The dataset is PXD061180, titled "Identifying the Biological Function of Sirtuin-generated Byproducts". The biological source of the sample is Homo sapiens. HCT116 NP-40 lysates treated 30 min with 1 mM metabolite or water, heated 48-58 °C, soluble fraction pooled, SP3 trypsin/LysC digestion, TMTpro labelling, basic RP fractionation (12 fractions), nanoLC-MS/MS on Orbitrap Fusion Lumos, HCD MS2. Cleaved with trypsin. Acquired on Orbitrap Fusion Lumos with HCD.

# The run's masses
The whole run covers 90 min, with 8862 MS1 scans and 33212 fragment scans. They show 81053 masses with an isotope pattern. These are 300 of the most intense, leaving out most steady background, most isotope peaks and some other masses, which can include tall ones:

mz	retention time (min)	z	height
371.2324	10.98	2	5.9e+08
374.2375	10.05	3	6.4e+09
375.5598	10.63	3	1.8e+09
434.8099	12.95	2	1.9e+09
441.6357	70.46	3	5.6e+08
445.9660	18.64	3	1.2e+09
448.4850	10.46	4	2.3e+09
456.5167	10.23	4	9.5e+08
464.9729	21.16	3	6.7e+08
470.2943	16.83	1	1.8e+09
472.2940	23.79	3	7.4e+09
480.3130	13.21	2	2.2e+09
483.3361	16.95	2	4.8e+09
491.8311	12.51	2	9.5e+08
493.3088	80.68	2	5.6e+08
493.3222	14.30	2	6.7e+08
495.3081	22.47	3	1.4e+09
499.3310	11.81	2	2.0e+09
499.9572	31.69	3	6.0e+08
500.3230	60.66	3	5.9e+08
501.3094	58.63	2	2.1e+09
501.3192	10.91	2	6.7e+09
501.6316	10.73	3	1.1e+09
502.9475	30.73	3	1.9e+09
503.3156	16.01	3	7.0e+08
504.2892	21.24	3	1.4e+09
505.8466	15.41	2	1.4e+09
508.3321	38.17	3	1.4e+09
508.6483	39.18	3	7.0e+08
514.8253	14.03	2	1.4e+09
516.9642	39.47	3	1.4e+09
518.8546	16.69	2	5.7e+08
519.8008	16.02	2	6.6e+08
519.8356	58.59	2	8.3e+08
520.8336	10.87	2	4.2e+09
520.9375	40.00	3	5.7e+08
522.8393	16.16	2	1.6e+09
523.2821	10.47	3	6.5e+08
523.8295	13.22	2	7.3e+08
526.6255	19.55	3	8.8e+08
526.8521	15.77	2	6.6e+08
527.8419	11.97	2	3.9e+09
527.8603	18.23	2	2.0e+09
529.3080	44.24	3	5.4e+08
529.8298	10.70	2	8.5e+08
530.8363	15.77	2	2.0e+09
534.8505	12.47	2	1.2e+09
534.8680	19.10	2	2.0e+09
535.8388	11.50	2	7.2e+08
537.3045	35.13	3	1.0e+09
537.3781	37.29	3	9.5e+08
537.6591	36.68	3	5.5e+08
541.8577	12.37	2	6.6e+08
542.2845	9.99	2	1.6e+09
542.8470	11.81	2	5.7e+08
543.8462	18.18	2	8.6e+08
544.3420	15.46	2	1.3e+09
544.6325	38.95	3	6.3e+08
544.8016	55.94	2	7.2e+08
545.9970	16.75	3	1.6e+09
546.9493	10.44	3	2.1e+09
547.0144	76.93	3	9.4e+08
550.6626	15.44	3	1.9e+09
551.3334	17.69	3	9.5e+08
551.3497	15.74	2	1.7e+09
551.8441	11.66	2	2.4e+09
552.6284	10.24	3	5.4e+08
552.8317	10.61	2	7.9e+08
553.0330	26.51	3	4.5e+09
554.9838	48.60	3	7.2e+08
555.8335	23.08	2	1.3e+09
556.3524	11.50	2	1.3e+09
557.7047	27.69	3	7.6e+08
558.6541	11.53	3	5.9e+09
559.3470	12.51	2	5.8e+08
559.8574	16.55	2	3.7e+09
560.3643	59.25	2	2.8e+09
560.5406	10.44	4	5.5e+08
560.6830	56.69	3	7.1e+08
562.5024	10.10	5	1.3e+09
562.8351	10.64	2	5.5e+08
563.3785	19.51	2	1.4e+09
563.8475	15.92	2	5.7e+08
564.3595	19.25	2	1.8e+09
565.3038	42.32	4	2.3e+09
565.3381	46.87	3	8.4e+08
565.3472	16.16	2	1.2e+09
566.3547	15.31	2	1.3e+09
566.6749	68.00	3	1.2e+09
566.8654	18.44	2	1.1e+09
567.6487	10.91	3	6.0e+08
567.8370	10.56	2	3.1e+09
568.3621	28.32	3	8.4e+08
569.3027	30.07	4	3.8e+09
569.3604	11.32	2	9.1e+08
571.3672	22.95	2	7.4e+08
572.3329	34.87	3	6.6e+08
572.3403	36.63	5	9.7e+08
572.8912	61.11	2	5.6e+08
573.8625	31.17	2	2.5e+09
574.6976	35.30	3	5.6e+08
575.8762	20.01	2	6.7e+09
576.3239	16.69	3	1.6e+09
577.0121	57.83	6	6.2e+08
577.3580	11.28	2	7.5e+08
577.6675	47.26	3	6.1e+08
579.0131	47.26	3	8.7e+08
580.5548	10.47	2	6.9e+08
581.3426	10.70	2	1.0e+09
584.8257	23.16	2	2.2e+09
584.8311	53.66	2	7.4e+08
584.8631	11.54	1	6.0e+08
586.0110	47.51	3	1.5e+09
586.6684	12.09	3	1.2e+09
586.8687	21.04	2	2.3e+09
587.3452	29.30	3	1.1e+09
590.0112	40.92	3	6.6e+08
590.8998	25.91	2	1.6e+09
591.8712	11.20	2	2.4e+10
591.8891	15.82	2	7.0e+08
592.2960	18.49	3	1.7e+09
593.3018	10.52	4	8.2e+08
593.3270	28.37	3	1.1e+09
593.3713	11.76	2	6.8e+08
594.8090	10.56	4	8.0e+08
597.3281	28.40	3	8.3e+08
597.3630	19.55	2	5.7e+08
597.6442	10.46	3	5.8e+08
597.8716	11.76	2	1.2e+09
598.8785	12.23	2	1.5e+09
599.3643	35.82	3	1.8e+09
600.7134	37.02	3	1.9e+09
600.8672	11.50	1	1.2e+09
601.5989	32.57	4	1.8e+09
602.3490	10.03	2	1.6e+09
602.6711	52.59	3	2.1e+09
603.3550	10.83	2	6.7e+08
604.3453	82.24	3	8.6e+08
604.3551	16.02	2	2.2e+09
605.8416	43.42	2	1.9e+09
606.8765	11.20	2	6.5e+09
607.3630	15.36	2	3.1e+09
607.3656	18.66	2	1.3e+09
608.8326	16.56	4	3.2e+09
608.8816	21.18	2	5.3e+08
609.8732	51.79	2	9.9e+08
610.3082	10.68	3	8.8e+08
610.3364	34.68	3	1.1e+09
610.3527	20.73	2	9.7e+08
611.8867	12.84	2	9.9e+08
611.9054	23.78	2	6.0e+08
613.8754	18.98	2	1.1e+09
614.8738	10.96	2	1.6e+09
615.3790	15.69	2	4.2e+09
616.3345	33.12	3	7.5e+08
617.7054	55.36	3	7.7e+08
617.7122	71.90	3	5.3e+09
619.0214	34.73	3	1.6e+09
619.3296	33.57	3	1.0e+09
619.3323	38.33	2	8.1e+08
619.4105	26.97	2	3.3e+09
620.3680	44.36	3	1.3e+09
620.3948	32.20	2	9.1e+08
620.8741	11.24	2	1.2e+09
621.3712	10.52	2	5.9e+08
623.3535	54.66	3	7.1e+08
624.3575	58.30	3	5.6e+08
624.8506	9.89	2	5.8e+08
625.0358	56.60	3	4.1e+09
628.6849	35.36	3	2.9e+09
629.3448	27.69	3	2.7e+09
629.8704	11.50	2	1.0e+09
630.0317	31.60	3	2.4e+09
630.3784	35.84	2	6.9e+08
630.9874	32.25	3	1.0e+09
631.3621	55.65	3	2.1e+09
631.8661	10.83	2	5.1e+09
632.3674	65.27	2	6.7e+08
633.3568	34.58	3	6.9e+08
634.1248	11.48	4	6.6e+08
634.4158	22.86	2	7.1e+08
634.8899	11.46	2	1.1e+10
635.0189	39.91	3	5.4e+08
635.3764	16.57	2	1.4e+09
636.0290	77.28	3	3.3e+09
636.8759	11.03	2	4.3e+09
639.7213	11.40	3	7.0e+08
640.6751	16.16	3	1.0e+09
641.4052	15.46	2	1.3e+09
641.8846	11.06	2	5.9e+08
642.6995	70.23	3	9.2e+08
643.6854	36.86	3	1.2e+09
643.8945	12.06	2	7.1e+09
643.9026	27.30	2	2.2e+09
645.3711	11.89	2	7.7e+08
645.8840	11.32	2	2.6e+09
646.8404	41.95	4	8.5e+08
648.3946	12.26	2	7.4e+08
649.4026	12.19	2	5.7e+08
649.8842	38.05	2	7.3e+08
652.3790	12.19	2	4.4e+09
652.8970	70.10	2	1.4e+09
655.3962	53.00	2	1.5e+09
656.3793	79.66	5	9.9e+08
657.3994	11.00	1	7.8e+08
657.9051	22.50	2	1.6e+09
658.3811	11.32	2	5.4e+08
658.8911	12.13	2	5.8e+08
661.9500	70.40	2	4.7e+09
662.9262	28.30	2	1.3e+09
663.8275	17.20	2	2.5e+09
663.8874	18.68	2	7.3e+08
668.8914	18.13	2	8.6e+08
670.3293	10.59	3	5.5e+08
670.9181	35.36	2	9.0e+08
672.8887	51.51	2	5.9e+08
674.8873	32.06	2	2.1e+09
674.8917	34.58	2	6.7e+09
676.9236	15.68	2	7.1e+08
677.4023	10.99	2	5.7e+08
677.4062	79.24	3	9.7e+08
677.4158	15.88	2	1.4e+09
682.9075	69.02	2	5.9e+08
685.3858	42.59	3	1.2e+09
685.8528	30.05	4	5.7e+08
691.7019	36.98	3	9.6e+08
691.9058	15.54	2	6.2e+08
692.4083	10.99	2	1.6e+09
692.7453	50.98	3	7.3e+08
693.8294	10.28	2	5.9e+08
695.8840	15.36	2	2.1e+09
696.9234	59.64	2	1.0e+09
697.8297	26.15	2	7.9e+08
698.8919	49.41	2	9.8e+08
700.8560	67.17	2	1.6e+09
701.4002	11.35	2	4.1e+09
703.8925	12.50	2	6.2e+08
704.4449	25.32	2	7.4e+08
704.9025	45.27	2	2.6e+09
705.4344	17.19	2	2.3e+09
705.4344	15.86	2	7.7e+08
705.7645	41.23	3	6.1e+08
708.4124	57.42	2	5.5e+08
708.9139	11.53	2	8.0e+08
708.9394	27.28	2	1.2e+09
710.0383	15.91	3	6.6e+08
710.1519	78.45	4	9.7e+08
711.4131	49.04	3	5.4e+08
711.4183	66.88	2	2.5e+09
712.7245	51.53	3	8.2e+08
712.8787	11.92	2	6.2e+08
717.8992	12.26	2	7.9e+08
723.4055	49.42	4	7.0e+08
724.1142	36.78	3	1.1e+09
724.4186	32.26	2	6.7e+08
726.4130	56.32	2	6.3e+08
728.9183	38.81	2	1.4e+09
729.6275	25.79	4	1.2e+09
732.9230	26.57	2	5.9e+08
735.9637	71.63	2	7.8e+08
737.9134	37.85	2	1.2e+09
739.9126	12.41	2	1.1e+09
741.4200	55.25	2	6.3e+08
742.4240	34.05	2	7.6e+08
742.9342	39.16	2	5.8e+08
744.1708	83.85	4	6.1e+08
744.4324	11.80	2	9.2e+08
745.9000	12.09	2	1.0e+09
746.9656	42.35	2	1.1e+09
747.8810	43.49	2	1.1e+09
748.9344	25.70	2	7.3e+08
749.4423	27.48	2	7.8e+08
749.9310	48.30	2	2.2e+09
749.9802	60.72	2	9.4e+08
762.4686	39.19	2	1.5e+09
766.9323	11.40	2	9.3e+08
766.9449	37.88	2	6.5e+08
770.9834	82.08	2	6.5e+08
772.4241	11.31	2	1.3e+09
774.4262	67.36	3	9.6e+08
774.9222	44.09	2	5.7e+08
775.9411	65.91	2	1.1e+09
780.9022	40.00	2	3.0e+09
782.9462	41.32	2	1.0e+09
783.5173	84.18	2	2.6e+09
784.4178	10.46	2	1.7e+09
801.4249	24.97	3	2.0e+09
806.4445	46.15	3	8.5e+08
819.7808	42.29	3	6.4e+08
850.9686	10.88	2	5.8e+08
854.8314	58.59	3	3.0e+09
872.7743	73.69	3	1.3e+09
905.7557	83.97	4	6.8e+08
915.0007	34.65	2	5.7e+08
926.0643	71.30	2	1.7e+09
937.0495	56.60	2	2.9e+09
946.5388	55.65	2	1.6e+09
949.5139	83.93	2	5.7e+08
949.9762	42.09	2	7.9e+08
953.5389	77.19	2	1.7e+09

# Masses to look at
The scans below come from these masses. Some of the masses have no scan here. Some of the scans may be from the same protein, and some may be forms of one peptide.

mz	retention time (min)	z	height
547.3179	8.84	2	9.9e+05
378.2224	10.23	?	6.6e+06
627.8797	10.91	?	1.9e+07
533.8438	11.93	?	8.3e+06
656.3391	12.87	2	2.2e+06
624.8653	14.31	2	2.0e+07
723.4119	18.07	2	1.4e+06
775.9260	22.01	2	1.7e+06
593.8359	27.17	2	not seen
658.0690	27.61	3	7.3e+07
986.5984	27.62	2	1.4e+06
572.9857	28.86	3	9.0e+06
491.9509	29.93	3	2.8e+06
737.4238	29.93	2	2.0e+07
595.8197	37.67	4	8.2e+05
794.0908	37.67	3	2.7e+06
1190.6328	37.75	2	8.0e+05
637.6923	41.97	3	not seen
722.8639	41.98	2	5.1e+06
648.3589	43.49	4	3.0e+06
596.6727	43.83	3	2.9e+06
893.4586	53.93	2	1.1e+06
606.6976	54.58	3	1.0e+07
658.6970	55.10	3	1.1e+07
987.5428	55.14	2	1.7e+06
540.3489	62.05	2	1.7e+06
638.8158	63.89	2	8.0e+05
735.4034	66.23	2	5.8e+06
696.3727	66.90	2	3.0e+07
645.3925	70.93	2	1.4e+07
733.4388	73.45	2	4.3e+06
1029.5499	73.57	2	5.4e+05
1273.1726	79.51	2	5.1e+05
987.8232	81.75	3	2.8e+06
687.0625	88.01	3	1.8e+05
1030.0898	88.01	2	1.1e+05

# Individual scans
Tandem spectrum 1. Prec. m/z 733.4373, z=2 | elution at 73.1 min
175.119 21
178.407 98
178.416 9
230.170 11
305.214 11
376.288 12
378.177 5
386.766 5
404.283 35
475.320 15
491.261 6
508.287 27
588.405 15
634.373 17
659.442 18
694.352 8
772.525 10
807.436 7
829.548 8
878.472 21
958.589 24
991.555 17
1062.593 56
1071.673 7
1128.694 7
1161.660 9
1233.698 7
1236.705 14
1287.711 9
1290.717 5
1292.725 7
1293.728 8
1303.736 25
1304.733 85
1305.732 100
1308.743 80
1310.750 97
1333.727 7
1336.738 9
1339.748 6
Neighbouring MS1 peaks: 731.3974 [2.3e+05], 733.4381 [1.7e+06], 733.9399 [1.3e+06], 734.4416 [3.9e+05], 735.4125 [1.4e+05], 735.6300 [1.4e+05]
Ion assignments: 175.119 = y1 +R, 508.287 = y4 +LGY, 694.352 = y6 +GE, 807.436 = y7 +L, 878.472 = y8 +A, 991.555 = y9 +L, 1062.593 = y10 +A, 404.283 = b1 +[TMTpro]-V, 475.320 = b2 +A, 588.405 = b3 +L, 659.442 = b4 +A, 772.525 = b5 +L, 829.548 = b6 +G, 958.589 = b7 +E, 1071.673 = b8 +L, 1128.694 = b9 +G, 378.177 = y3-NH3, 491.261 = y4-NH3, 376.288 = a1, 305.214 = whole tag
Possible sequences: {"[TMTpro]-VALALGELGYR": 0.99}

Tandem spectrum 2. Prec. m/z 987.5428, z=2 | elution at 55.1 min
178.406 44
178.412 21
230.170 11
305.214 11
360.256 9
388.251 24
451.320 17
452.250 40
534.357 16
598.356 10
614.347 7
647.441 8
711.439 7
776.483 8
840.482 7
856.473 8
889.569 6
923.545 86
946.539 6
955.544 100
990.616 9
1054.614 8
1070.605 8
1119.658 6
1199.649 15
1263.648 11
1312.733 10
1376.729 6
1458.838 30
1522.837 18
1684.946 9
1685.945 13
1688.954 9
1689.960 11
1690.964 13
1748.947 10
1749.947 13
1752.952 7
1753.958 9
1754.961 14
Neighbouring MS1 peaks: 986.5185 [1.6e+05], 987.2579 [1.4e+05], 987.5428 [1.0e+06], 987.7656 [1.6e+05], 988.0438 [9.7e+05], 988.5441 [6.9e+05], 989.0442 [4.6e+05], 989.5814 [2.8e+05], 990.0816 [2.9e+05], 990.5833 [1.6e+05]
Ion assignments: 451.320 = y1 +K[TMTpro], 598.356 = y2 +M[Oxidation], 711.439 = y3 +I, 840.482 = y4 +E, 1054.614 = y6 +TL, 1522.837 = y10, 452.250 = b1 +[TMTpro]-M[Oxidation], 1263.648 = b8, 1376.729 = b9 +I, 534.357 = y2-CH4SO, 647.441 = y3-CH4SO, 776.483 = y4-CH4SO, 889.569 = y5-CH4SO, 990.616 = y6-CH4SO, 1119.658 = y7-CH4SO, 1458.838 = y10-CH4SO, 614.347 = b3-CH4SO, 856.473 = b5-CH4SO, 1070.605 = b7-CH4SO, 1199.649 = b8-CH4SO, 1312.733 = b9-CH4SO, 955.544 = prec-CH4SO++, 305.214 = whole tag
Possible sequences: {"[TMTpro]-M[Oxidation]PELETLEIM[Oxidation]K[TMTpro]": 0.99}

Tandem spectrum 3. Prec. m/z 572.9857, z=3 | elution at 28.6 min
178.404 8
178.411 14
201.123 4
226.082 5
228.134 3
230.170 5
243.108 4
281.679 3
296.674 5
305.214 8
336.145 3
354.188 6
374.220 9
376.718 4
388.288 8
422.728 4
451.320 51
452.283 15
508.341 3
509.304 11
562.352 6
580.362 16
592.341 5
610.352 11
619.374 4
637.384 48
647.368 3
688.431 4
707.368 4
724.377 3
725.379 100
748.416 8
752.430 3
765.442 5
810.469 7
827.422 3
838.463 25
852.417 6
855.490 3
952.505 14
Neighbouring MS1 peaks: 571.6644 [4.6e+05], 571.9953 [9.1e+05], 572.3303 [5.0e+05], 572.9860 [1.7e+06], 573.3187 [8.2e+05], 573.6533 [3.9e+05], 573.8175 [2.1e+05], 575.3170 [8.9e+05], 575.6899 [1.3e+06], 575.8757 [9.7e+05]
Ion assignments: 451.320 = y1 +K[TMTpro], 580.362 = y2 +E, 637.384 = y3 +G, 765.442 = y4 +Q, 452.283 = b1 +[TMTpro]-F, 509.304 = b2 +G, 610.352 = b3 +T, 725.379 = b4 +D, 838.463 = b5 +L, 952.505 = b6 +N, 562.352 = y2-H2O, 281.679 = y2-H2O++, 619.374 = y3-H2O, 748.416 = y4-NH3, 374.220 = y4-H2O++, 592.341 = b3-H2O, 707.368 = b4-H2O, 810.469 = a5, 228.134 = LN internal, 243.108 = NQ internal, 305.214 = whole tag
Possible sequences: {"[TMTpro]-FGTDLNQGEK[TMTpro]": 0.99}

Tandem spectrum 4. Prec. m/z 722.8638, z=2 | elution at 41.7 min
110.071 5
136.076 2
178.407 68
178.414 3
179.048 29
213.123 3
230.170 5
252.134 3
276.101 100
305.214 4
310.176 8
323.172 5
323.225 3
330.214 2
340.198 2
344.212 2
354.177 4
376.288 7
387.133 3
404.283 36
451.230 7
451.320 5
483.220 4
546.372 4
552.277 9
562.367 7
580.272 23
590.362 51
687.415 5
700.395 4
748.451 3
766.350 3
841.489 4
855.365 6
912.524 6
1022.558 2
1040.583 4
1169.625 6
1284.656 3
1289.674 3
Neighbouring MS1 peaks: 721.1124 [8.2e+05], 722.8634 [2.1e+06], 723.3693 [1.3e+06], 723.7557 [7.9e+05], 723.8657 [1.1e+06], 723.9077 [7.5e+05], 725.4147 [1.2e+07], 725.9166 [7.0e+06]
Ion assignments: 179.048 = y1 +C[Carbamidomethyl], 276.101 = y2 +P, 855.365 = y8, 404.283 = b1 +[TMTpro]-V, 590.362 = b2 +W, 687.415 = b3 +P, 841.489 = b5 +PG, 912.524 = b6 +A, 1040.583 = b7 +Q, 1169.625 = b8 +E, 387.133 = y3-H2O, 376.288 = a1, 562.367 = a2, 252.134 = PPG internal, 323.172 = PPGA internal, 354.177 = PGAQ internal, 451.230 = PPGAQ internal, 483.220 = PGAQE internal, 580.272 = PPGAQE internal, 305.214 = whole tag
Possible sequences: {"[TMTpro]-VWPPGAQEPC[Carbamidomethyl]": 0.99}

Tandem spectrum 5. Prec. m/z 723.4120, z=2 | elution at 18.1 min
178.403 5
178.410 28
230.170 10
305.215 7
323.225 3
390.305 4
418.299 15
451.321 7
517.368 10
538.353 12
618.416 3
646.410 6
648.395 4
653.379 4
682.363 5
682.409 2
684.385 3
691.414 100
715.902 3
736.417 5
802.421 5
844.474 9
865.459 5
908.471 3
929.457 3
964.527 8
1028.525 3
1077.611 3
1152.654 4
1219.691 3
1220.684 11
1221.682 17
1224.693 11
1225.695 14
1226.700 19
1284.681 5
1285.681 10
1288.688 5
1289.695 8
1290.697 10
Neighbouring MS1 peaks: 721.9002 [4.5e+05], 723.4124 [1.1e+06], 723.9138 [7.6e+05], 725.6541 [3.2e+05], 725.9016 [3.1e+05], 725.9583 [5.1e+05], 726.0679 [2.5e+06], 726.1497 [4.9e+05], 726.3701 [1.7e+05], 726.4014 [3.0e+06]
Ion assignments: 451.321 = y1 +K[TMTpro], 538.353 = y2 +S, 653.379 = y3 +D, 929.457 = y5 +EM[Oxidation], 1028.525 = y6 +V, 418.299 = b1 +[TMTpro]-L, 517.368 = b2 +V, 646.410 = b3 +E, 908.471 = b5 +M[Oxidation]D, 736.417 = y4-CH4SO, 865.459 = y5-CH4SO, 964.527 = y6-CH4SO, 844.474 = b5-CH4SO, 390.305 = a1, 618.416 = a3, 691.414 = prec-CH4SO++, 305.215 = whole tag
Possible sequences: {"[TMTpro]-LVEM[Oxidation]DSK[TMTpro]": 0.99}

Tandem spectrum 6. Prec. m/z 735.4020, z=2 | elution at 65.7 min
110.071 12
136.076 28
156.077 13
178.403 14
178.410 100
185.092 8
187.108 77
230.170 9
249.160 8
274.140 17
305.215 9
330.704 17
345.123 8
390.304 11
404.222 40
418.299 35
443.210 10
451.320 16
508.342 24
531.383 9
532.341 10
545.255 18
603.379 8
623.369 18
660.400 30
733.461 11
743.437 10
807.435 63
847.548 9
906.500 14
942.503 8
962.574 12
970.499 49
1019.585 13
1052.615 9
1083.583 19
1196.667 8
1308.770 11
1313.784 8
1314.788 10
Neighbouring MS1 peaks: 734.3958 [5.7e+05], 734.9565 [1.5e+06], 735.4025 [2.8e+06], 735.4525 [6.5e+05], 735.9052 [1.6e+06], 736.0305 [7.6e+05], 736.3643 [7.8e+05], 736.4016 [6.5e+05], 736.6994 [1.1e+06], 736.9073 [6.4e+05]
Ion assignments: 187.108 = y2 +PA, 274.140 = y3 +S, 418.299 = b1 +[TMTpro]-I, 532.341 = b2 +N, 603.379 = b3 +A, 660.400 = b4 +G, 807.435 = b5 +M[Oxidation], 970.499 = b6 +Y, 1083.583 = b7 +I, 1196.667 = b8 +L, 743.437 = b5-CH4SO, 906.500 = b6-CH4SO, 1019.585 = b7-CH4SO, 390.304 = a1, 942.503 = a6, 185.092 = SP internal, 136.076 = imm(Y), 305.215 = whole tag
Possible sequences: {"[TMTpro]-INAGM[Oxidation]YILSPA": 0.99}

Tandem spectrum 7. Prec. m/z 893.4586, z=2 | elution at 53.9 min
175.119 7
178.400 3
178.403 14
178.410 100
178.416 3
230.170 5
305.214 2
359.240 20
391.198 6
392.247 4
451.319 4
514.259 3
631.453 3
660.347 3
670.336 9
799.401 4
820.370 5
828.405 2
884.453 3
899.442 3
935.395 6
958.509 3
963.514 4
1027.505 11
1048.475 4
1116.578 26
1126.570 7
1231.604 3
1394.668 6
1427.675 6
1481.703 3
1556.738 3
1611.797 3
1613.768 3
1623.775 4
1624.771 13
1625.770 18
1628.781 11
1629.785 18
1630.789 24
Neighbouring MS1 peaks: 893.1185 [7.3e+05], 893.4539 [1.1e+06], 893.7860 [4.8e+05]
Ion assignments: 175.119 = y1 +R, 359.240 = y3 +AL, 660.347 = y5 +WD, 958.509 = y8 +AQV, 1116.578 = y10 +GT, 1231.604 = y11 +D, 1394.668 = y12 +Y, 392.247 = b1 +[TMTpro]-S, 670.336 = b3 +YD, 828.405 = b5 +GT, 899.442 = b6 +A, 1027.505 = b7 +Q, 1126.570 = b8 +V, 1427.675 = b10 +WD, 1611.797 = b12 +AL, 884.453 = prec-H2O++, 305.214 = whole tag
Possible sequences: {"[TMTpro]-SYDGTAQVWDALR": 0.99}

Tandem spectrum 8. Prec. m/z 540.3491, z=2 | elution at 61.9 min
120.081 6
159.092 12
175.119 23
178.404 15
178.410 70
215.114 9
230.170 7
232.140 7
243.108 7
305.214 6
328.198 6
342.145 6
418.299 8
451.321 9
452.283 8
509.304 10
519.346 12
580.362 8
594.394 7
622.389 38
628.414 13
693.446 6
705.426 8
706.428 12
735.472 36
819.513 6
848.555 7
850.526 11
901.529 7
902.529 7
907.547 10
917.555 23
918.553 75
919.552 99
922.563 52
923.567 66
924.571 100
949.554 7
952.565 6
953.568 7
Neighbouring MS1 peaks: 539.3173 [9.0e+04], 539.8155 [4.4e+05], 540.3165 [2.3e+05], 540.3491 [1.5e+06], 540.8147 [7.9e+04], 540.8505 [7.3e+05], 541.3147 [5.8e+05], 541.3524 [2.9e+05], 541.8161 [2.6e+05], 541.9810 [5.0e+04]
Ion assignments: 175.119 = y1 +R, 232.140 = y2 +G, 628.414 = y6, 452.283 = b1 +[TMTpro]-F, 509.304 = b2 +G, 622.389 = b3 +I, 735.472 = b4 +L, 848.555 = b5 +I, 215.114 = y2-NH3, 328.198 = y3-NH3, 594.394 = a3, 120.081 = imm(F), 305.214 = whole tag
Possible sequences: {"[TMTpro]-FGILIGR": 0.99}

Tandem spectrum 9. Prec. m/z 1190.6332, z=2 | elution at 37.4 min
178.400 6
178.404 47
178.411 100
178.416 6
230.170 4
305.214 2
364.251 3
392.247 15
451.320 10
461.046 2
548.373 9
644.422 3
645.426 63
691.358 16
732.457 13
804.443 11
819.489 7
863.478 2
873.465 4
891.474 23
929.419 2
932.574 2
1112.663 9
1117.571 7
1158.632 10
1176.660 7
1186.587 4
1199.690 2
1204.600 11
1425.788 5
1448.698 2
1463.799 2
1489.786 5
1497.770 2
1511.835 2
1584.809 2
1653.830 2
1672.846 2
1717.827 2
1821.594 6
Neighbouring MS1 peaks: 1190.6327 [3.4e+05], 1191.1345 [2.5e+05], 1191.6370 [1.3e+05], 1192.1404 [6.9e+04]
Ion assignments: 451.320 = y1 +K[TMTpro], 548.373 = y2 +P, 645.426 = y3 +P, 732.457 = y4 +S, 819.489 = y5 +S, 932.574 = y6 +L, 1176.660 = y8 +PM[Oxidation], 1489.786 = y11 +PES, 392.247 = b1 +[TMTpro]-S, 691.358 = b4 +PSD, 804.443 = b5 +L, 891.474 = b6 +S, 1117.571 = b8 +PE, 1204.600 = b9 +S, 1448.698 = b11 +PM[Oxidation], 1112.663 = y8-CH4SO, 1199.690 = y9-CH4SO, 1425.788 = y11-CH4SO, 873.465 = b6-H2O, 1186.587 = b9-H2O, 1497.770 = b12-CH4SO, 1584.809 = b13-CH4SO, 1717.827 = b14-H2O, 364.251 = a1, 863.478 = a6, 1158.632 = prec-CH4SO++, 305.214 = whole tag
Possible sequences: {"[TMTpro]-SPSDLSPESPM[Oxidation]LSSPPK[TMTpro]": 0.99}

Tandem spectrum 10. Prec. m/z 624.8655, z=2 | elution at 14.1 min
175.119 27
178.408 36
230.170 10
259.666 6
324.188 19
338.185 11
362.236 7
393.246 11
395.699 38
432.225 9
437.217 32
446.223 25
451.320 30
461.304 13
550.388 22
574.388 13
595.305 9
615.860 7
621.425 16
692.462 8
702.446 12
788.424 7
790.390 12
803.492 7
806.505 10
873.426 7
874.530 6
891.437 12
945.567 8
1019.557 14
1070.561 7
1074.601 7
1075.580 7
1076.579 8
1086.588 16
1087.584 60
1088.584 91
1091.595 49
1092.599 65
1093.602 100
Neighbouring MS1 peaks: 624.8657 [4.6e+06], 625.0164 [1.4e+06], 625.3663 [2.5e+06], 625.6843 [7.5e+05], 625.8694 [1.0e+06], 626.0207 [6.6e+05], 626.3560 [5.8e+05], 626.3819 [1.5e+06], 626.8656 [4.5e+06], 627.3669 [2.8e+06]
Ion assignments: 175.119 = y1 +R, 788.424 = y7, 362.236 = b1 +[TMTpro]-G, 461.304 = b2 +V, 574.388 = b3 +L, 702.446 = b4 +Q, 803.492 = b5 +T, 874.530 = b6 +A, 945.567 = b7 +A, 1074.601 = b8 +E, 615.860 = prec-H2O++
Possible sequences: {"[TMTpro]-GVLQTAAER": 0.90}

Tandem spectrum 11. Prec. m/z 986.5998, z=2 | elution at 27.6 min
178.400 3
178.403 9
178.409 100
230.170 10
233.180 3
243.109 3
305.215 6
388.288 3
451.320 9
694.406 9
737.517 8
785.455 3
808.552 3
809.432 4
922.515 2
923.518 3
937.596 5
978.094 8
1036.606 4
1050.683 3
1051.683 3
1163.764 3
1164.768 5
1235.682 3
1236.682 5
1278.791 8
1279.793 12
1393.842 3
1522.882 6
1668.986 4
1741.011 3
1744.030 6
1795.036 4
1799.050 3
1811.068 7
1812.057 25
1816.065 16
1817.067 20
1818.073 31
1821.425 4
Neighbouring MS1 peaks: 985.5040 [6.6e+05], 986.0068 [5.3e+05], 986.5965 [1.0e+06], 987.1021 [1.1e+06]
Ion assignments: 451.320 = y1 +K[TMTpro], 694.406 = y3 +NE, 809.432 = y4 +D, 922.515 = y5 +L, 1235.682 = y8 +AEL, 737.517 = b1 +[TMTpro]-K[TMTpro], 808.552 = b2 +A, 937.596 = b3 +E, 1050.683 = b4 +L, 1163.764 = b5 +L, 1278.791 = b6 +D, 978.094 = prec-NH3++, 305.215 = whole tag, 1051.683 = b4 isotope, 1279.793 = b6 isotope
Possible sequences: {"[TMTpro]-K[TMTpro]AELLDNEK[TMTpro]": 0.99}

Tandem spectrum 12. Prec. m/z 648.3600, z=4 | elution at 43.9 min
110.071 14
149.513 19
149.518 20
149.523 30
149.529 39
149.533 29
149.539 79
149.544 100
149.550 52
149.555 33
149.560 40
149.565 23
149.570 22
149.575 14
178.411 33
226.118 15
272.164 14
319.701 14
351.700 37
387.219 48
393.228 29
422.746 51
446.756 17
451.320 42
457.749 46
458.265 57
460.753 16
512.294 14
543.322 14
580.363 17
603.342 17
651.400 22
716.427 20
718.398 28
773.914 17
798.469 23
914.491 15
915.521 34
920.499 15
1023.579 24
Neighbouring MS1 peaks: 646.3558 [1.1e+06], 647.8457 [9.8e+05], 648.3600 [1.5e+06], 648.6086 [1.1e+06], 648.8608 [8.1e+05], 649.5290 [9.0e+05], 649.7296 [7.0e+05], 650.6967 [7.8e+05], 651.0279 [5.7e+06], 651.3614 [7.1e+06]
Ion assignments: 451.320 = y1 +K[TMTpro], 718.398 = y10++, 543.322 = b2 +[TMTpro]-HT, 272.164 = b2++, 393.228 = b4++ +IE, 914.491 = b5 +E, 457.749 = b5++, 773.914 = y11-NH3++, 319.701 = b3-H2O++, 110.071 = imm(H)
Possible sequences: {"[TMTpro]-HTIEEIQGLTTAHEQFK[TMTpro]": 0.65}

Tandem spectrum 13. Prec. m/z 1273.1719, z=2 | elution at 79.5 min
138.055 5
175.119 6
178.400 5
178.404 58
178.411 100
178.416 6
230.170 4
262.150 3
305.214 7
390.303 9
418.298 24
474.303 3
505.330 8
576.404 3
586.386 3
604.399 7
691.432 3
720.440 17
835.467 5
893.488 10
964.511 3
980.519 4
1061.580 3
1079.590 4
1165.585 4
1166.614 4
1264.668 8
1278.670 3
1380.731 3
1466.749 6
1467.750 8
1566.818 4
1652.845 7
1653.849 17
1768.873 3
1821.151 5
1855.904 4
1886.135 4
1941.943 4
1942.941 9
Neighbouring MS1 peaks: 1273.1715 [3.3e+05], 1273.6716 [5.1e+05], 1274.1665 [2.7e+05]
Ion assignments: 175.119 = y1 +R, 262.150 = y2 +S, 474.303 = y4 +LV, 720.440 = y6 +FV, 835.467 = y7 +D, 964.511 = y8 +E, 1165.585 = y10 +NS, 1278.670 = y11 +L, 1466.749 = y13 +ST, 1652.845 = y15 +SV, 1941.943 = y18 +SSD, 418.298 = b1 +[TMTpro]-I, 505.330 = b2 +S, 604.399 = b3 +V, 691.432 = b4 +S, 893.488 = b6 +SD, 980.519 = b7 +S, 1079.590 = b8 +V, 1166.614 = b9 +S, 586.386 = b3-H2O, 1061.580 = b8-H2O, 390.303 = a1, 576.404 = a3, 305.214 = whole tag, 1467.750 = y13 isotope
Possible sequences: {"[TMTpro]-ISVSSDSVSTLNSEDFVLVSR": 0.99}

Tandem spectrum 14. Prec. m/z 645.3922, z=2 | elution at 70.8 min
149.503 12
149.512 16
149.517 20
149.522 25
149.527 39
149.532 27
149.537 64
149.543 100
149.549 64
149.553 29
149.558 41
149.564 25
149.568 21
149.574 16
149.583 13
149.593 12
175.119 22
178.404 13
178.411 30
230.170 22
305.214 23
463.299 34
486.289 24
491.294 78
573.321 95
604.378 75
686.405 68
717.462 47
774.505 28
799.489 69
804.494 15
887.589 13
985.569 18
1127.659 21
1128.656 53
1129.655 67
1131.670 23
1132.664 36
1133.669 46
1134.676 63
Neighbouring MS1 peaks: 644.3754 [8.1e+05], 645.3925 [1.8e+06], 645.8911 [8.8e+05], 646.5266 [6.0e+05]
Ion assignments: nothing assigned
Possible sequences: none found

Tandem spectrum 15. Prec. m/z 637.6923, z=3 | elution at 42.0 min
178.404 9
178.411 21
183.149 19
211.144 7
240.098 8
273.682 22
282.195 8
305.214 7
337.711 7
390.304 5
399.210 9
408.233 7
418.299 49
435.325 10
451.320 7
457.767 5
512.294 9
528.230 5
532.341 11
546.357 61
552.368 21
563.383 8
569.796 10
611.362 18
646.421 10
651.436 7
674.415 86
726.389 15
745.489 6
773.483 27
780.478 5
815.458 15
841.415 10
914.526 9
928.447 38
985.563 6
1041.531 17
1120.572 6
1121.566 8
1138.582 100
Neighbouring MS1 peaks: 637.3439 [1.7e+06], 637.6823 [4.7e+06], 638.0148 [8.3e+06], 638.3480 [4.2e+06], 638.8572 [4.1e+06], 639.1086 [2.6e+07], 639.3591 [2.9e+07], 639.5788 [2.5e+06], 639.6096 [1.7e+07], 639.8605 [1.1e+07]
Ion assignments: 399.210 = y3 +HSR, 512.294 = y4 +I, 611.362 = y5 +V, 726.389 = y6 +D, 841.415 = y7 +D, 928.447 = y8 +S, 1041.531 = y9 +L, 1138.582 = y10 +P, 569.796 = y10++, 418.299 = b1 +[TMTpro]-L, 546.357 = b2 +Q, 674.415 = b3 +Q, 773.483 = b4 +V, 1120.572 = y10-H2O, 1121.566 = y10-NH3, 390.304 = a1, 646.421 = a3, 745.489 = a4, 183.149 = PL-CO internal, 211.144 = PL internal, 528.230 = PLSDD internal, 305.214 = whole tag
Possible sequences: {"[TMTpro]-LQQVPLSDDVIHSR": 0.99}

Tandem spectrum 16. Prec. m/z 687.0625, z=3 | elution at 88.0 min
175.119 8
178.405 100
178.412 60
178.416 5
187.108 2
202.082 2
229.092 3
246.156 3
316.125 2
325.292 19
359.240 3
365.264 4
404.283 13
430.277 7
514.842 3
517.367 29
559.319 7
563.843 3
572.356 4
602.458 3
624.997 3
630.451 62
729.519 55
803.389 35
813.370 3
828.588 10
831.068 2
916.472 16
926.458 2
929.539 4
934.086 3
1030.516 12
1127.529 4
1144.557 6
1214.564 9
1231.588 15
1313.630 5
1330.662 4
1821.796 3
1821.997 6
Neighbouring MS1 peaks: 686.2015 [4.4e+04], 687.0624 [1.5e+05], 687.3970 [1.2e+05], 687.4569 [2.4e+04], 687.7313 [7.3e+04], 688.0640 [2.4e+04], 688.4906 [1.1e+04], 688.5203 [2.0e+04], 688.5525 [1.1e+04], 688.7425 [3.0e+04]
Ion assignments: 175.119 = y1 +R, 246.156 = y2 +A, 359.240 = y3 +L, 430.277 = y4 +A, 559.319 = y5 +E, 803.389 = y7 +DE, 916.472 = y8 +I, 1030.516 = y9 +N, 1144.557 = y10 +N, 1231.588 = y11 +S, 1330.662 = y12 +V, 404.283 = b1 +[TMTpro]-V, 517.367 = b2 +L, 630.451 = b3 +I, 729.519 = b4 +V, 828.588 = b5 +V, 1127.529 = y10-NH3, 1214.564 = y11-NH3, 1313.630 = y12-NH3, 602.458 = a3, 187.108 = VS internal, 202.082 = SN internal, 229.092 = NN internal, 316.125 = SNN internal
Possible sequences: {"[TMTpro]-VLIVVSNNIDEEALAR": 0.99}

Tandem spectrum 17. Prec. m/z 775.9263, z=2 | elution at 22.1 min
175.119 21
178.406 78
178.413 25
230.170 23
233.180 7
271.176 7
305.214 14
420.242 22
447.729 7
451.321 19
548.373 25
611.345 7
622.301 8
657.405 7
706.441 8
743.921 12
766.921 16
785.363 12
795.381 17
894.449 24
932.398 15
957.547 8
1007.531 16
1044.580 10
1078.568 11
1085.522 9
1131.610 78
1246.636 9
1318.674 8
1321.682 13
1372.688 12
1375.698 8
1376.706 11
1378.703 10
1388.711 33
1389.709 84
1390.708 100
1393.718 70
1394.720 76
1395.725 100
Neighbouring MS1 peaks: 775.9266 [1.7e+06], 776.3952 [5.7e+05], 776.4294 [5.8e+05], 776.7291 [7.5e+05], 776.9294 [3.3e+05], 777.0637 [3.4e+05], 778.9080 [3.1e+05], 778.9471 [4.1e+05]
Ion assignments: 175.119 = y1 +R, 657.405 = y6, 957.547 = y9 +SNV, 1044.580 = y10 +S, 1131.610 = y11 +S, 420.242 = b1 +[TMTpro]-D, 795.381 = b5, 894.449 = b6 +V, 1007.531 = b7 +L, 1078.568 = b8 +A, 271.176 = y2-NH3, 766.921 = prec-H2O++, 305.214 = whole tag
Possible sequences: {"[TMTpro]-DSSSNVLAGQLR": 0.99}

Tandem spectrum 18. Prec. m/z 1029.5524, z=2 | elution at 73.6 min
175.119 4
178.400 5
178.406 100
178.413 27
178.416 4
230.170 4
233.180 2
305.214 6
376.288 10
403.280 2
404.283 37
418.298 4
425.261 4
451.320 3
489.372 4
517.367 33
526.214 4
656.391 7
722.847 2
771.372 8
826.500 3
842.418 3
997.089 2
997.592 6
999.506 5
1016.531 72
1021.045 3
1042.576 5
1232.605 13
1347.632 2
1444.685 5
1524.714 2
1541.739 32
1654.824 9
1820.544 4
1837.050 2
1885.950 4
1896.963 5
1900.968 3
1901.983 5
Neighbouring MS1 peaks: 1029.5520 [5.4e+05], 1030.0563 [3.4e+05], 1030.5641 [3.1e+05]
Ion assignments: 175.119 = y1 +R, 425.261 = y3 +HL, 1016.531 = y8, 1232.605 = y10 +TD, 1347.632 = y11 +D, 1444.685 = y12 +P, 722.847 = y12++, 1541.739 = y13 +P, 771.372 = y13++, 1654.824 = y14 +L, 404.283 = b1 +[TMTpro]-V, 517.367 = b2 +L, 826.500 = b5 +PPD, 1042.576 = b7 +TD, 999.506 = y8-NH3, 1524.714 = y13-NH3, 376.288 = a1, 489.372 = a2, 1021.045 = prec-NH3++, 526.214 = PPDTD internal, 305.214 = whole tag
Possible sequences: {"[TMTpro]-VLPPDTDPAFFEHLR": 0.99}

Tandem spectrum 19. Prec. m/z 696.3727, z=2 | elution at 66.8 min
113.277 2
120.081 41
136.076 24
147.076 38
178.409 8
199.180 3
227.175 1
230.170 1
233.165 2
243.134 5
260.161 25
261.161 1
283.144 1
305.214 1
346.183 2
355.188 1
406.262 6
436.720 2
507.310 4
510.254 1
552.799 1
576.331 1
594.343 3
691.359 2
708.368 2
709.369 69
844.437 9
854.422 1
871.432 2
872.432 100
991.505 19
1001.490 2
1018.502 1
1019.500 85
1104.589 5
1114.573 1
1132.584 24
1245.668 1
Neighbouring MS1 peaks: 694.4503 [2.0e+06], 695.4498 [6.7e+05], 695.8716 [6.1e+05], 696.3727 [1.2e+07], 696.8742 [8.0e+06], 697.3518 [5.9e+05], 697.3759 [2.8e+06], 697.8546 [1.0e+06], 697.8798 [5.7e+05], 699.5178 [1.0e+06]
Ion assignments: 147.076 = y1 +Q, 260.161 = y2 +L, 406.262 = b1 +[TMTpro]-T, 507.310 = b2 +T, 594.343 = b3 +S, 709.369 = b4 +D, 872.432 = b5 +Y, 1019.500 = b6 +F, 1132.584 = b7 +L, 1245.668 = b8 +L, 243.134 = y2-NH3, 576.331 = b3-H2O, 691.359 = b4-H2O, 854.422 = b5-H2O, 1001.490 = b6-H2O, 1114.573 = b7-H2O, 844.437 = a5, 991.505 = a6, 1104.589 = a7, 199.180 = LL-CO internal, 227.175 = LL internal, 233.165 = FL-CO internal, 261.161 = FL internal, 120.081 = imm(F), 136.076 = imm(Y), 305.214 = whole tag
Possible sequences: {"[TMTpro]-TTSDYFLLQ": 0.99}

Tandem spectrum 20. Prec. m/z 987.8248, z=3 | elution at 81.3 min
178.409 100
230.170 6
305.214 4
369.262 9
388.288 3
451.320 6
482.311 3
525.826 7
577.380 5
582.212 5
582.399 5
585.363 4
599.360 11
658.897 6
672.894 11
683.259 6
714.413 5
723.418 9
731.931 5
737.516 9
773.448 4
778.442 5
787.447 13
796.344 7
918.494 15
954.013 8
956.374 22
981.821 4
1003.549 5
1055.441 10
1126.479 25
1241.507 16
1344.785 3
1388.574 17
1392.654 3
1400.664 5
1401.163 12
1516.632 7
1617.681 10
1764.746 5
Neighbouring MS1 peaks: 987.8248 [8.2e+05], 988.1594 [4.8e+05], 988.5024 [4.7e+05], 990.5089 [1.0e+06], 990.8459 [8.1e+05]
Ion assignments: 582.212 = y4, 683.259 = y5 +T, 796.344 = y6 +L, 956.374 = y7 +C[Carbamidomethyl], 1055.441 = y8 +V, 1126.479 = y9 +A, 1241.507 = y10 +D, 1388.574 = y11 +F, 1516.632 = y12 +Q, 1617.681 = y13 +T, 1764.746 = y14 +F, 737.516 = b1 +[TMTpro]-K[TMTpro], 369.262 = b1++, 482.311 = b3++ +PE, 525.826 = b4++ +S, 599.360 = b5++ +F, 1344.785 = b6 +F, 672.894 = b6++, 723.418 = b7++ +T, 787.447 = b8++ +Q, 918.494 = b10++ +FD, 954.013 = b11++ +A, 1003.549 = b12++ +V, 714.413 = b7-H2O++, 778.442 = b8-H2O++, 981.821 = prec-H2O+++, 305.214 = whole tag
Possible sequences: {"[TMTpro]-K[TMTpro]PESFFTQFDAVC[Carbamidomethyl]LTC[Carbamidomethyl]C[Carbamidomethyl]SR": 0.99}

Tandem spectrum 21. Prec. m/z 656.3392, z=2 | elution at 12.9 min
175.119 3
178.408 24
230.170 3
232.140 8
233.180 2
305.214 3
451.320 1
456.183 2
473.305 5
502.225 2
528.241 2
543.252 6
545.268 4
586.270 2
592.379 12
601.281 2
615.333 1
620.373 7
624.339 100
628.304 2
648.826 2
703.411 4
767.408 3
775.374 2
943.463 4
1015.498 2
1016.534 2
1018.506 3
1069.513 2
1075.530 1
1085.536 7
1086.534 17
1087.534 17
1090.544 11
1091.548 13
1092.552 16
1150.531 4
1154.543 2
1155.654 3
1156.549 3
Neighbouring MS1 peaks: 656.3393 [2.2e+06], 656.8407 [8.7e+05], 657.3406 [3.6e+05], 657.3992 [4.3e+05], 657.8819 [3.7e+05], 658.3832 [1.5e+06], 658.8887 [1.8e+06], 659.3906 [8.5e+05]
Ion assignments: 175.119 = y1 +R, 232.140 = y2 +G, 545.268 = y5 +PSE, 473.305 = b2 +[TMTpro]-PA, 620.373 = b3 +F, 767.408 = b4 +M[Oxidation], 528.241 = y5-NH3, 628.304 = y6-CH4SO, 775.374 = y7-CH4SO, 703.411 = b4-CH4SO, 1016.534 = b7-CH4SO, 592.379 = a3, 624.339 = prec-CH4SO++, 305.214 = whole tag
Possible sequences: {"[TMTpro]-PAFM[Oxidation]PSEGR": 0.80}

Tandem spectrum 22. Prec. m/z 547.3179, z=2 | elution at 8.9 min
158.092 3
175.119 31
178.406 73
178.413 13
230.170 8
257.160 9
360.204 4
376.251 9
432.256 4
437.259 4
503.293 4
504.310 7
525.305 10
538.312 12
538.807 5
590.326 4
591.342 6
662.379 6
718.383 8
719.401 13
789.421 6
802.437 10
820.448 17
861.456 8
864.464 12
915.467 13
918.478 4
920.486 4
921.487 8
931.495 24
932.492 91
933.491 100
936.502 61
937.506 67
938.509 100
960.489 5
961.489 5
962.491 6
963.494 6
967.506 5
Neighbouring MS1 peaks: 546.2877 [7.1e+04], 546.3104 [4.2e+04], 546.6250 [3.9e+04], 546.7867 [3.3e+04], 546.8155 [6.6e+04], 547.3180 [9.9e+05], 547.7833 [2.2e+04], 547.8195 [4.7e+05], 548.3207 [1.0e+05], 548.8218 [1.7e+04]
Ion assignments: 175.119 = y1 +R, 432.256 = y4 +GTV, 503.293 = y5 +A, 590.326 = y6 +S, 718.383 = y7 +Q, 376.251 = b1 +[TMTpro]-A, 504.310 = b2 +Q, 591.342 = b3 +S, 662.379 = b4 +A, 719.401 = b5 +G, 820.448 = b6 +T, 158.092 = y1-NH3, 257.160 = y2-NH3, 802.437 = b6-H2O, 538.312 = prec-H2O++, 538.807 = prec-NH3++
Possible sequences: {"[TMTpro]-AQSAGTVR": 0.99}

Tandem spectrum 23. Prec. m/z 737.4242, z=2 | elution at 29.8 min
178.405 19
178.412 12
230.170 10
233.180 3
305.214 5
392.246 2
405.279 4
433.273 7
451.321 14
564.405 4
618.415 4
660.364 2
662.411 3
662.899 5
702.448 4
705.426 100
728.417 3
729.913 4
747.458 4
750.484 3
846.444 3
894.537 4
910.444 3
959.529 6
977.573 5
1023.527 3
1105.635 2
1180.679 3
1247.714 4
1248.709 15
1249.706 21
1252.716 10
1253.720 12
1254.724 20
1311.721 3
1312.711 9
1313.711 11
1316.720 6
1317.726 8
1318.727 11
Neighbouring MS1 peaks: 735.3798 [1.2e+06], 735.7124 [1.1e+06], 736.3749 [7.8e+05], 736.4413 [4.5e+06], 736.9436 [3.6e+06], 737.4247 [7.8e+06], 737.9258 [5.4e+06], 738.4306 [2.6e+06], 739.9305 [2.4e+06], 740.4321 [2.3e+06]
Ion assignments: 451.321 = y1 +K[TMTpro], 564.405 = y2 +L, 750.484 = y3 +W, 894.537 = y5 +GS, 433.273 = b1 +[TMTpro]-Q, 910.444 = b5, 1023.527 = b6 +L, 977.573 = y6-CH4SO, 660.364 = b4-CH4SO, 846.444 = b5-CH4SO, 959.529 = b6-CH4SO, 405.279 = a1, 705.426 = prec-CH4SO++, 728.417 = prec-H2O++, 305.214 = whole tag
Possible sequences: {"[TMTpro]-QM[Oxidation]GSWLK[TMTpro]": 0.90}

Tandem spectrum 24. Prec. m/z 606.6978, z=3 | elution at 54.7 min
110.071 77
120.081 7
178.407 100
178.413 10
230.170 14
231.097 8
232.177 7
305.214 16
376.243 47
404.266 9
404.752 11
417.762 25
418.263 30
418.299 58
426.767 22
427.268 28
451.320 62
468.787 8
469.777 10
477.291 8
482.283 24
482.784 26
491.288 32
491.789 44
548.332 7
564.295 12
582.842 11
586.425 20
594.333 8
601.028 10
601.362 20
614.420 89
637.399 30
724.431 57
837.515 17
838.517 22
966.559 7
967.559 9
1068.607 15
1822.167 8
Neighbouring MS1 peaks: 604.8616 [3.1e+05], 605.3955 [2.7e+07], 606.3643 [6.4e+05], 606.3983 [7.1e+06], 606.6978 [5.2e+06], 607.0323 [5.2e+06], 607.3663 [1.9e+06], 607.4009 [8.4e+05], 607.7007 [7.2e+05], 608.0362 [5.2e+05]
Ion assignments: 451.320 = y1 +K[TMTpro], 637.399 = y2 +W, 724.431 = y3 +S, 837.515 = y4 +I, 966.559 = y5 +E, 418.299 = b1 +[TMTpro]-L, 614.420 = b3 +PV, 376.243 = b4++ +H, 426.767 = b5++ +T, 491.288 = b6++ +E, 417.762 = b5-H2O++, 482.283 = b6-H2O++, 586.425 = a3, 231.097 = TE internal, 110.071 = imm(H), 305.214 = whole tag, 482.784 = b6-H2O++ isotope
Possible sequences: {"[TMTpro]-LPVHTEISWK[TMTpro]": 0.99}

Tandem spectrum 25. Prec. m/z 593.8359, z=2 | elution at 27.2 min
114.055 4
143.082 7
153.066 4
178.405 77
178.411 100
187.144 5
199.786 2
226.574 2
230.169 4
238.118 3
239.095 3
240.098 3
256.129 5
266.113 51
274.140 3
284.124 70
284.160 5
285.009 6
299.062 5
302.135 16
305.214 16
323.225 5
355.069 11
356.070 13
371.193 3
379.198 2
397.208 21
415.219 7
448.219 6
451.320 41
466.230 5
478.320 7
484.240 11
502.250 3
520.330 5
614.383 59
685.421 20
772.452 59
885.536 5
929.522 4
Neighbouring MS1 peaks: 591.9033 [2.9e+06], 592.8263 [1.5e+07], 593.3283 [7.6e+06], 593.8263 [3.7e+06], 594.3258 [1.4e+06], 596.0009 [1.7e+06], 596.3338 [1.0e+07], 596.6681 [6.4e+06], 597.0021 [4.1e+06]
Ion assignments: 451.320 = y1 +K[TMTpro], 614.383 = y2 +Y, 685.421 = y3 +A, 772.452 = y4 +S, 885.536 = y5 +I, 114.055 = b1 +[Acetyl]-A, 302.135 = b3 +ST, 415.219 = b4 +I, 502.250 = b5 +S, 284.124 = b3-H2O, 397.208 = b4-H2O, 484.240 = b5-H2O, 274.140 = a3, 305.214 = whole tag
Possible sequences: {"[Acetyl]-ASTISAYK[TMTpro]": 0.99}

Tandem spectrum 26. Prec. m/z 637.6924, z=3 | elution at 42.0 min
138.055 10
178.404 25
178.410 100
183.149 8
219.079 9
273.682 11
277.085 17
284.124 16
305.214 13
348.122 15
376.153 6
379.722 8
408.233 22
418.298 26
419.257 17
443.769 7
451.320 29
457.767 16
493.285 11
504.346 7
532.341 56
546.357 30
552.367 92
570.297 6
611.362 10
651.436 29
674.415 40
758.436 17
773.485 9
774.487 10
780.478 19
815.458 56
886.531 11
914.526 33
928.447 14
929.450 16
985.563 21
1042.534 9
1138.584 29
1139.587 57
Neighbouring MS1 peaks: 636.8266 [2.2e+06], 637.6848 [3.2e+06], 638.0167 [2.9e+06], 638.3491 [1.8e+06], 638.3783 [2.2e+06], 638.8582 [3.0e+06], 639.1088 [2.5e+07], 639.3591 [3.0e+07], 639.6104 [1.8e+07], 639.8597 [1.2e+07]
Same precursor as scan 15 and at about the same time. The peaks in common include that scan's b1, b2, b3, b4, y5, y8 and y10.
Ion assignments: 611.362 = y5, 928.447 = y8 +SDD, 1138.584 = y10 +PL, 418.298 = b1 +[TMTpro]-L, 546.357 = b2 +Q, 674.415 = b3 +Q, 773.485 = b4 +V, 305.214 = whole tag, 929.450 = y8 isotope
Possible sequences: {"[TMTpro]-LQQVPLSDDVIHSR": 0.90}

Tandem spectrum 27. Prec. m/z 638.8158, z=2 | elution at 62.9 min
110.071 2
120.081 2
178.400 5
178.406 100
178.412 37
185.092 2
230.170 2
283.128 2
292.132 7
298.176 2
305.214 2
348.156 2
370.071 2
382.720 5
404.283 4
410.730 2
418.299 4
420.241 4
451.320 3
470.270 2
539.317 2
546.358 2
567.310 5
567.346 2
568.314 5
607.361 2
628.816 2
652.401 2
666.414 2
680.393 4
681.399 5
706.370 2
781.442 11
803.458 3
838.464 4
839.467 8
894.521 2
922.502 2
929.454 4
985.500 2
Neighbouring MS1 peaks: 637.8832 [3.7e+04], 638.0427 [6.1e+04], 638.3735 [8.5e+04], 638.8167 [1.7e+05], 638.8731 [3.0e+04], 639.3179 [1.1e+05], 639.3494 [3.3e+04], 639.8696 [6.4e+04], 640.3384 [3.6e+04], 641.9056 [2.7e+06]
Ion assignments: 292.132 = y2 +C[Carbamidomethyl]L, 420.241 = b1 +[TMTpro]-D, 567.310 = b2 +F, 680.393 = b3 +L, 781.442 = b4 +T, 838.464 = b5 +G, 985.500 = b6 +M[Oxidation], 539.317 = a2, 652.401 = a3, 120.081 = imm(F), 305.214 = whole tag
Possible sequences: {"[TMTpro]-DFLTGM[Oxidation]C[Carbamidomethyl]L": 0.99}

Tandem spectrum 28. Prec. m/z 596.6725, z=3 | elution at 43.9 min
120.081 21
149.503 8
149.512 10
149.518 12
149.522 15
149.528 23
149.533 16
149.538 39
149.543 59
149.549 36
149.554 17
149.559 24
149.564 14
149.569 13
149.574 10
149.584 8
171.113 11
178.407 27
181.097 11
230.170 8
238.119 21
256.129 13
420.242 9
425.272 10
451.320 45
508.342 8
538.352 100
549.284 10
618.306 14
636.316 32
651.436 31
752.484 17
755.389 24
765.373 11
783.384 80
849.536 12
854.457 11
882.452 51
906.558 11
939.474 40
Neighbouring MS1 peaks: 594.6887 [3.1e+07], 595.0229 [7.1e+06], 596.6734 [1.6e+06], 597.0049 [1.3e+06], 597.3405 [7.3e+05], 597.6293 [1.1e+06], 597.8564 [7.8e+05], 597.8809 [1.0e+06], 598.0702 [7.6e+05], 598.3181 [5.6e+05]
Ion assignments: 451.320 = y1 +K[TMTpro], 538.352 = y2 +S, 651.436 = y3 +L, 752.484 = y4 +T, 849.536 = y5 +P, 425.272 = y5++, 906.558 = y6 +G, 420.242 = b1 +[TMTpro]-D, 549.284 = b2 +E, 636.316 = b3 +S, 783.384 = b4 +F, 882.452 = b5 +V, 939.474 = b6 +G, 618.306 = b3-H2O, 765.373 = b4-H2O, 755.389 = a4, 854.457 = a5, 238.119 = GPT-H2O internal, 256.129 = GPT internal, 120.081 = imm(F)
Possible sequences: {"[TMTpro]-DESFVGPTLSK[TMTpro]": 0.99}

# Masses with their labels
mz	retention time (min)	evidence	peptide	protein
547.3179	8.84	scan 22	[TMTpro]-AQSAGTVR	CAST
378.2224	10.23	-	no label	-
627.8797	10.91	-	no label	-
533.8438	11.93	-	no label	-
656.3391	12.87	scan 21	[TMTpro]-PAFM[Oxidation]PSEGR (uncertain)	ACTN1, if the peptide is right
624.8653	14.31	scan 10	[TMTpro]-GVLQTAAER	GEMIN5
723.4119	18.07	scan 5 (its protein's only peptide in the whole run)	[TMTpro]-LVEM[Oxidation]DSK[TMTpro]	SKIC3 (rests on one peptide)
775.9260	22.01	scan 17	[TMTpro]-DSSSNVLAGQLR	NAPRT
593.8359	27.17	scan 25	[Acetyl]-ASTISAYK[TMTpro]	STMN3
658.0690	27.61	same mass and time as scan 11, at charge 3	[TMTpro]-K[TMTpro]AELLDNEK[TMTpro]	CACYBP
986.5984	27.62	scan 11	[TMTpro]-K[TMTpro]AELLDNEK[TMTpro]	CACYBP
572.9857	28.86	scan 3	[TMTpro]-FGTDLNQGEK[TMTpro]	STRN4
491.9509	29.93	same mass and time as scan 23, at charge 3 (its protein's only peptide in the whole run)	[TMTpro]-QM[Oxidation]GSWLK[TMTpro]	FUCA2 (rests on one peptide)
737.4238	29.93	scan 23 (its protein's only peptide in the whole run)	[TMTpro]-QM[Oxidation]GSWLK[TMTpro]	FUCA2 (rests on one peptide)
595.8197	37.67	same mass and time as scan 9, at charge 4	[TMTpro]-SPSDLSPESPM[Oxidation]LSSPPK[TMTpro]	STMN3
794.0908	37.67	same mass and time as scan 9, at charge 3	[TMTpro]-SPSDLSPESPM[Oxidation]LSSPPK[TMTpro]	STMN3
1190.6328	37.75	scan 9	[TMTpro]-SPSDLSPESPM[Oxidation]LSSPPK[TMTpro]	STMN3
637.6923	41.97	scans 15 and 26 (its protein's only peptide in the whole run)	[TMTpro]-LQQVPLSDDVIHSR	FAM200C (rests on one peptide)
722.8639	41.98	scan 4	[TMTpro]-VWPPGAQEPC[Carbamidomethyl]	NAPRT
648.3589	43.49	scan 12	[TMTpro]-HTIEEIQGLTTAHEQFK[TMTpro] (uncertain)	ACTN1, if the peptide is right
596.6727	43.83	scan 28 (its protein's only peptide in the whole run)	[TMTpro]-DESFVGPTLSK[TMTpro]	AGGF1 (rests on one peptide)
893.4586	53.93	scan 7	[TMTpro]-SYDGTAQVWDALR	GEMIN5
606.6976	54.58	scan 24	[TMTpro]-LPVHTEISWK[TMTpro]	GEMIN5
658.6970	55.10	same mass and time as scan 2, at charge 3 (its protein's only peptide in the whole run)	[TMTpro]-M[Oxidation]PELETLEIM[Oxidation]K[TMTpro]	PDPR (rests on one peptide)
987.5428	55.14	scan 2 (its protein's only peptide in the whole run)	[TMTpro]-M[Oxidation]PELETLEIM[Oxidation]K[TMTpro]	PDPR (rests on one peptide)
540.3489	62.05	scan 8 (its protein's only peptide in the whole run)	[TMTpro]-FGILIGR	PELP1 (rests on one peptide)
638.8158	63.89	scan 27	[TMTpro]-DFLTGM[Oxidation]C[Carbamidomethyl]L	GMPPB
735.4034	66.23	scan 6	[TMTpro]-INAGM[Oxidation]YILSPA	GMPPB
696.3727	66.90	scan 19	[TMTpro]-TTSDYFLLQ	SAE1
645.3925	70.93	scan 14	no label	-
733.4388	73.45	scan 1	[TMTpro]-VALALGELGYR	NAPRT
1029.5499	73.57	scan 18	[TMTpro]-VLPPDTDPAFFEHLR	NAPRT
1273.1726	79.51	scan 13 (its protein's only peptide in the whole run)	[TMTpro]-ISVSSDSVSTLNSEDFVLVSR	RABGAP1 (rests on one peptide)
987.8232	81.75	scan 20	[TMTpro]-K[TMTpro]PESFFTQFDAVC[Carbamidomethyl]LTC[Carbamidomethyl]C[Carbamidomethyl]SR	SAE1
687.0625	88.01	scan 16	[TMTpro]-VLIVVSNNIDEEALAR	NAPRT
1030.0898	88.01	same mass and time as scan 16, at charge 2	[TMTpro]-VLIVVSNNIDEEALAR	NAPRT

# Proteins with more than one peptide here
- Scans 1, 4, 16, 17 and 18: 5 peptides of Nicotinate phosphoribosyltransferase (NAPRT, Q6XQN6). These scans cover residues 83-97, 192-203, 303-313, 350-365 and 454-463 of its 538 residues.
- Scans 6 and 27: 2 peptides of Mannose-1-phosphate guanylyltransferase catalytic subunit beta (GMPPB, Q9Y5P6). These scans cover residues 171-181 and 224-231 of its 360 residues.
- Scans 7, 10 and 24: 3 peptides of Gem-associated protein 5 (GEMIN5, Q8TEQ6). These scans cover residues 536-545, 659-671 and 934-942 of its 1508 residues.
- Scans 9 and 25: 2 peptides of Stathmin-3 (STMN3, Q9NZ72). These scans cover residues 2-9 and 60-76 of its 180 residues.
- Scans 19 and 20: 2 peptides of SUMO-activating enzyme subunit 1 (SAE1, Q9UBE0). These scans cover residues 118-136 and 236-244 of its 346 residues.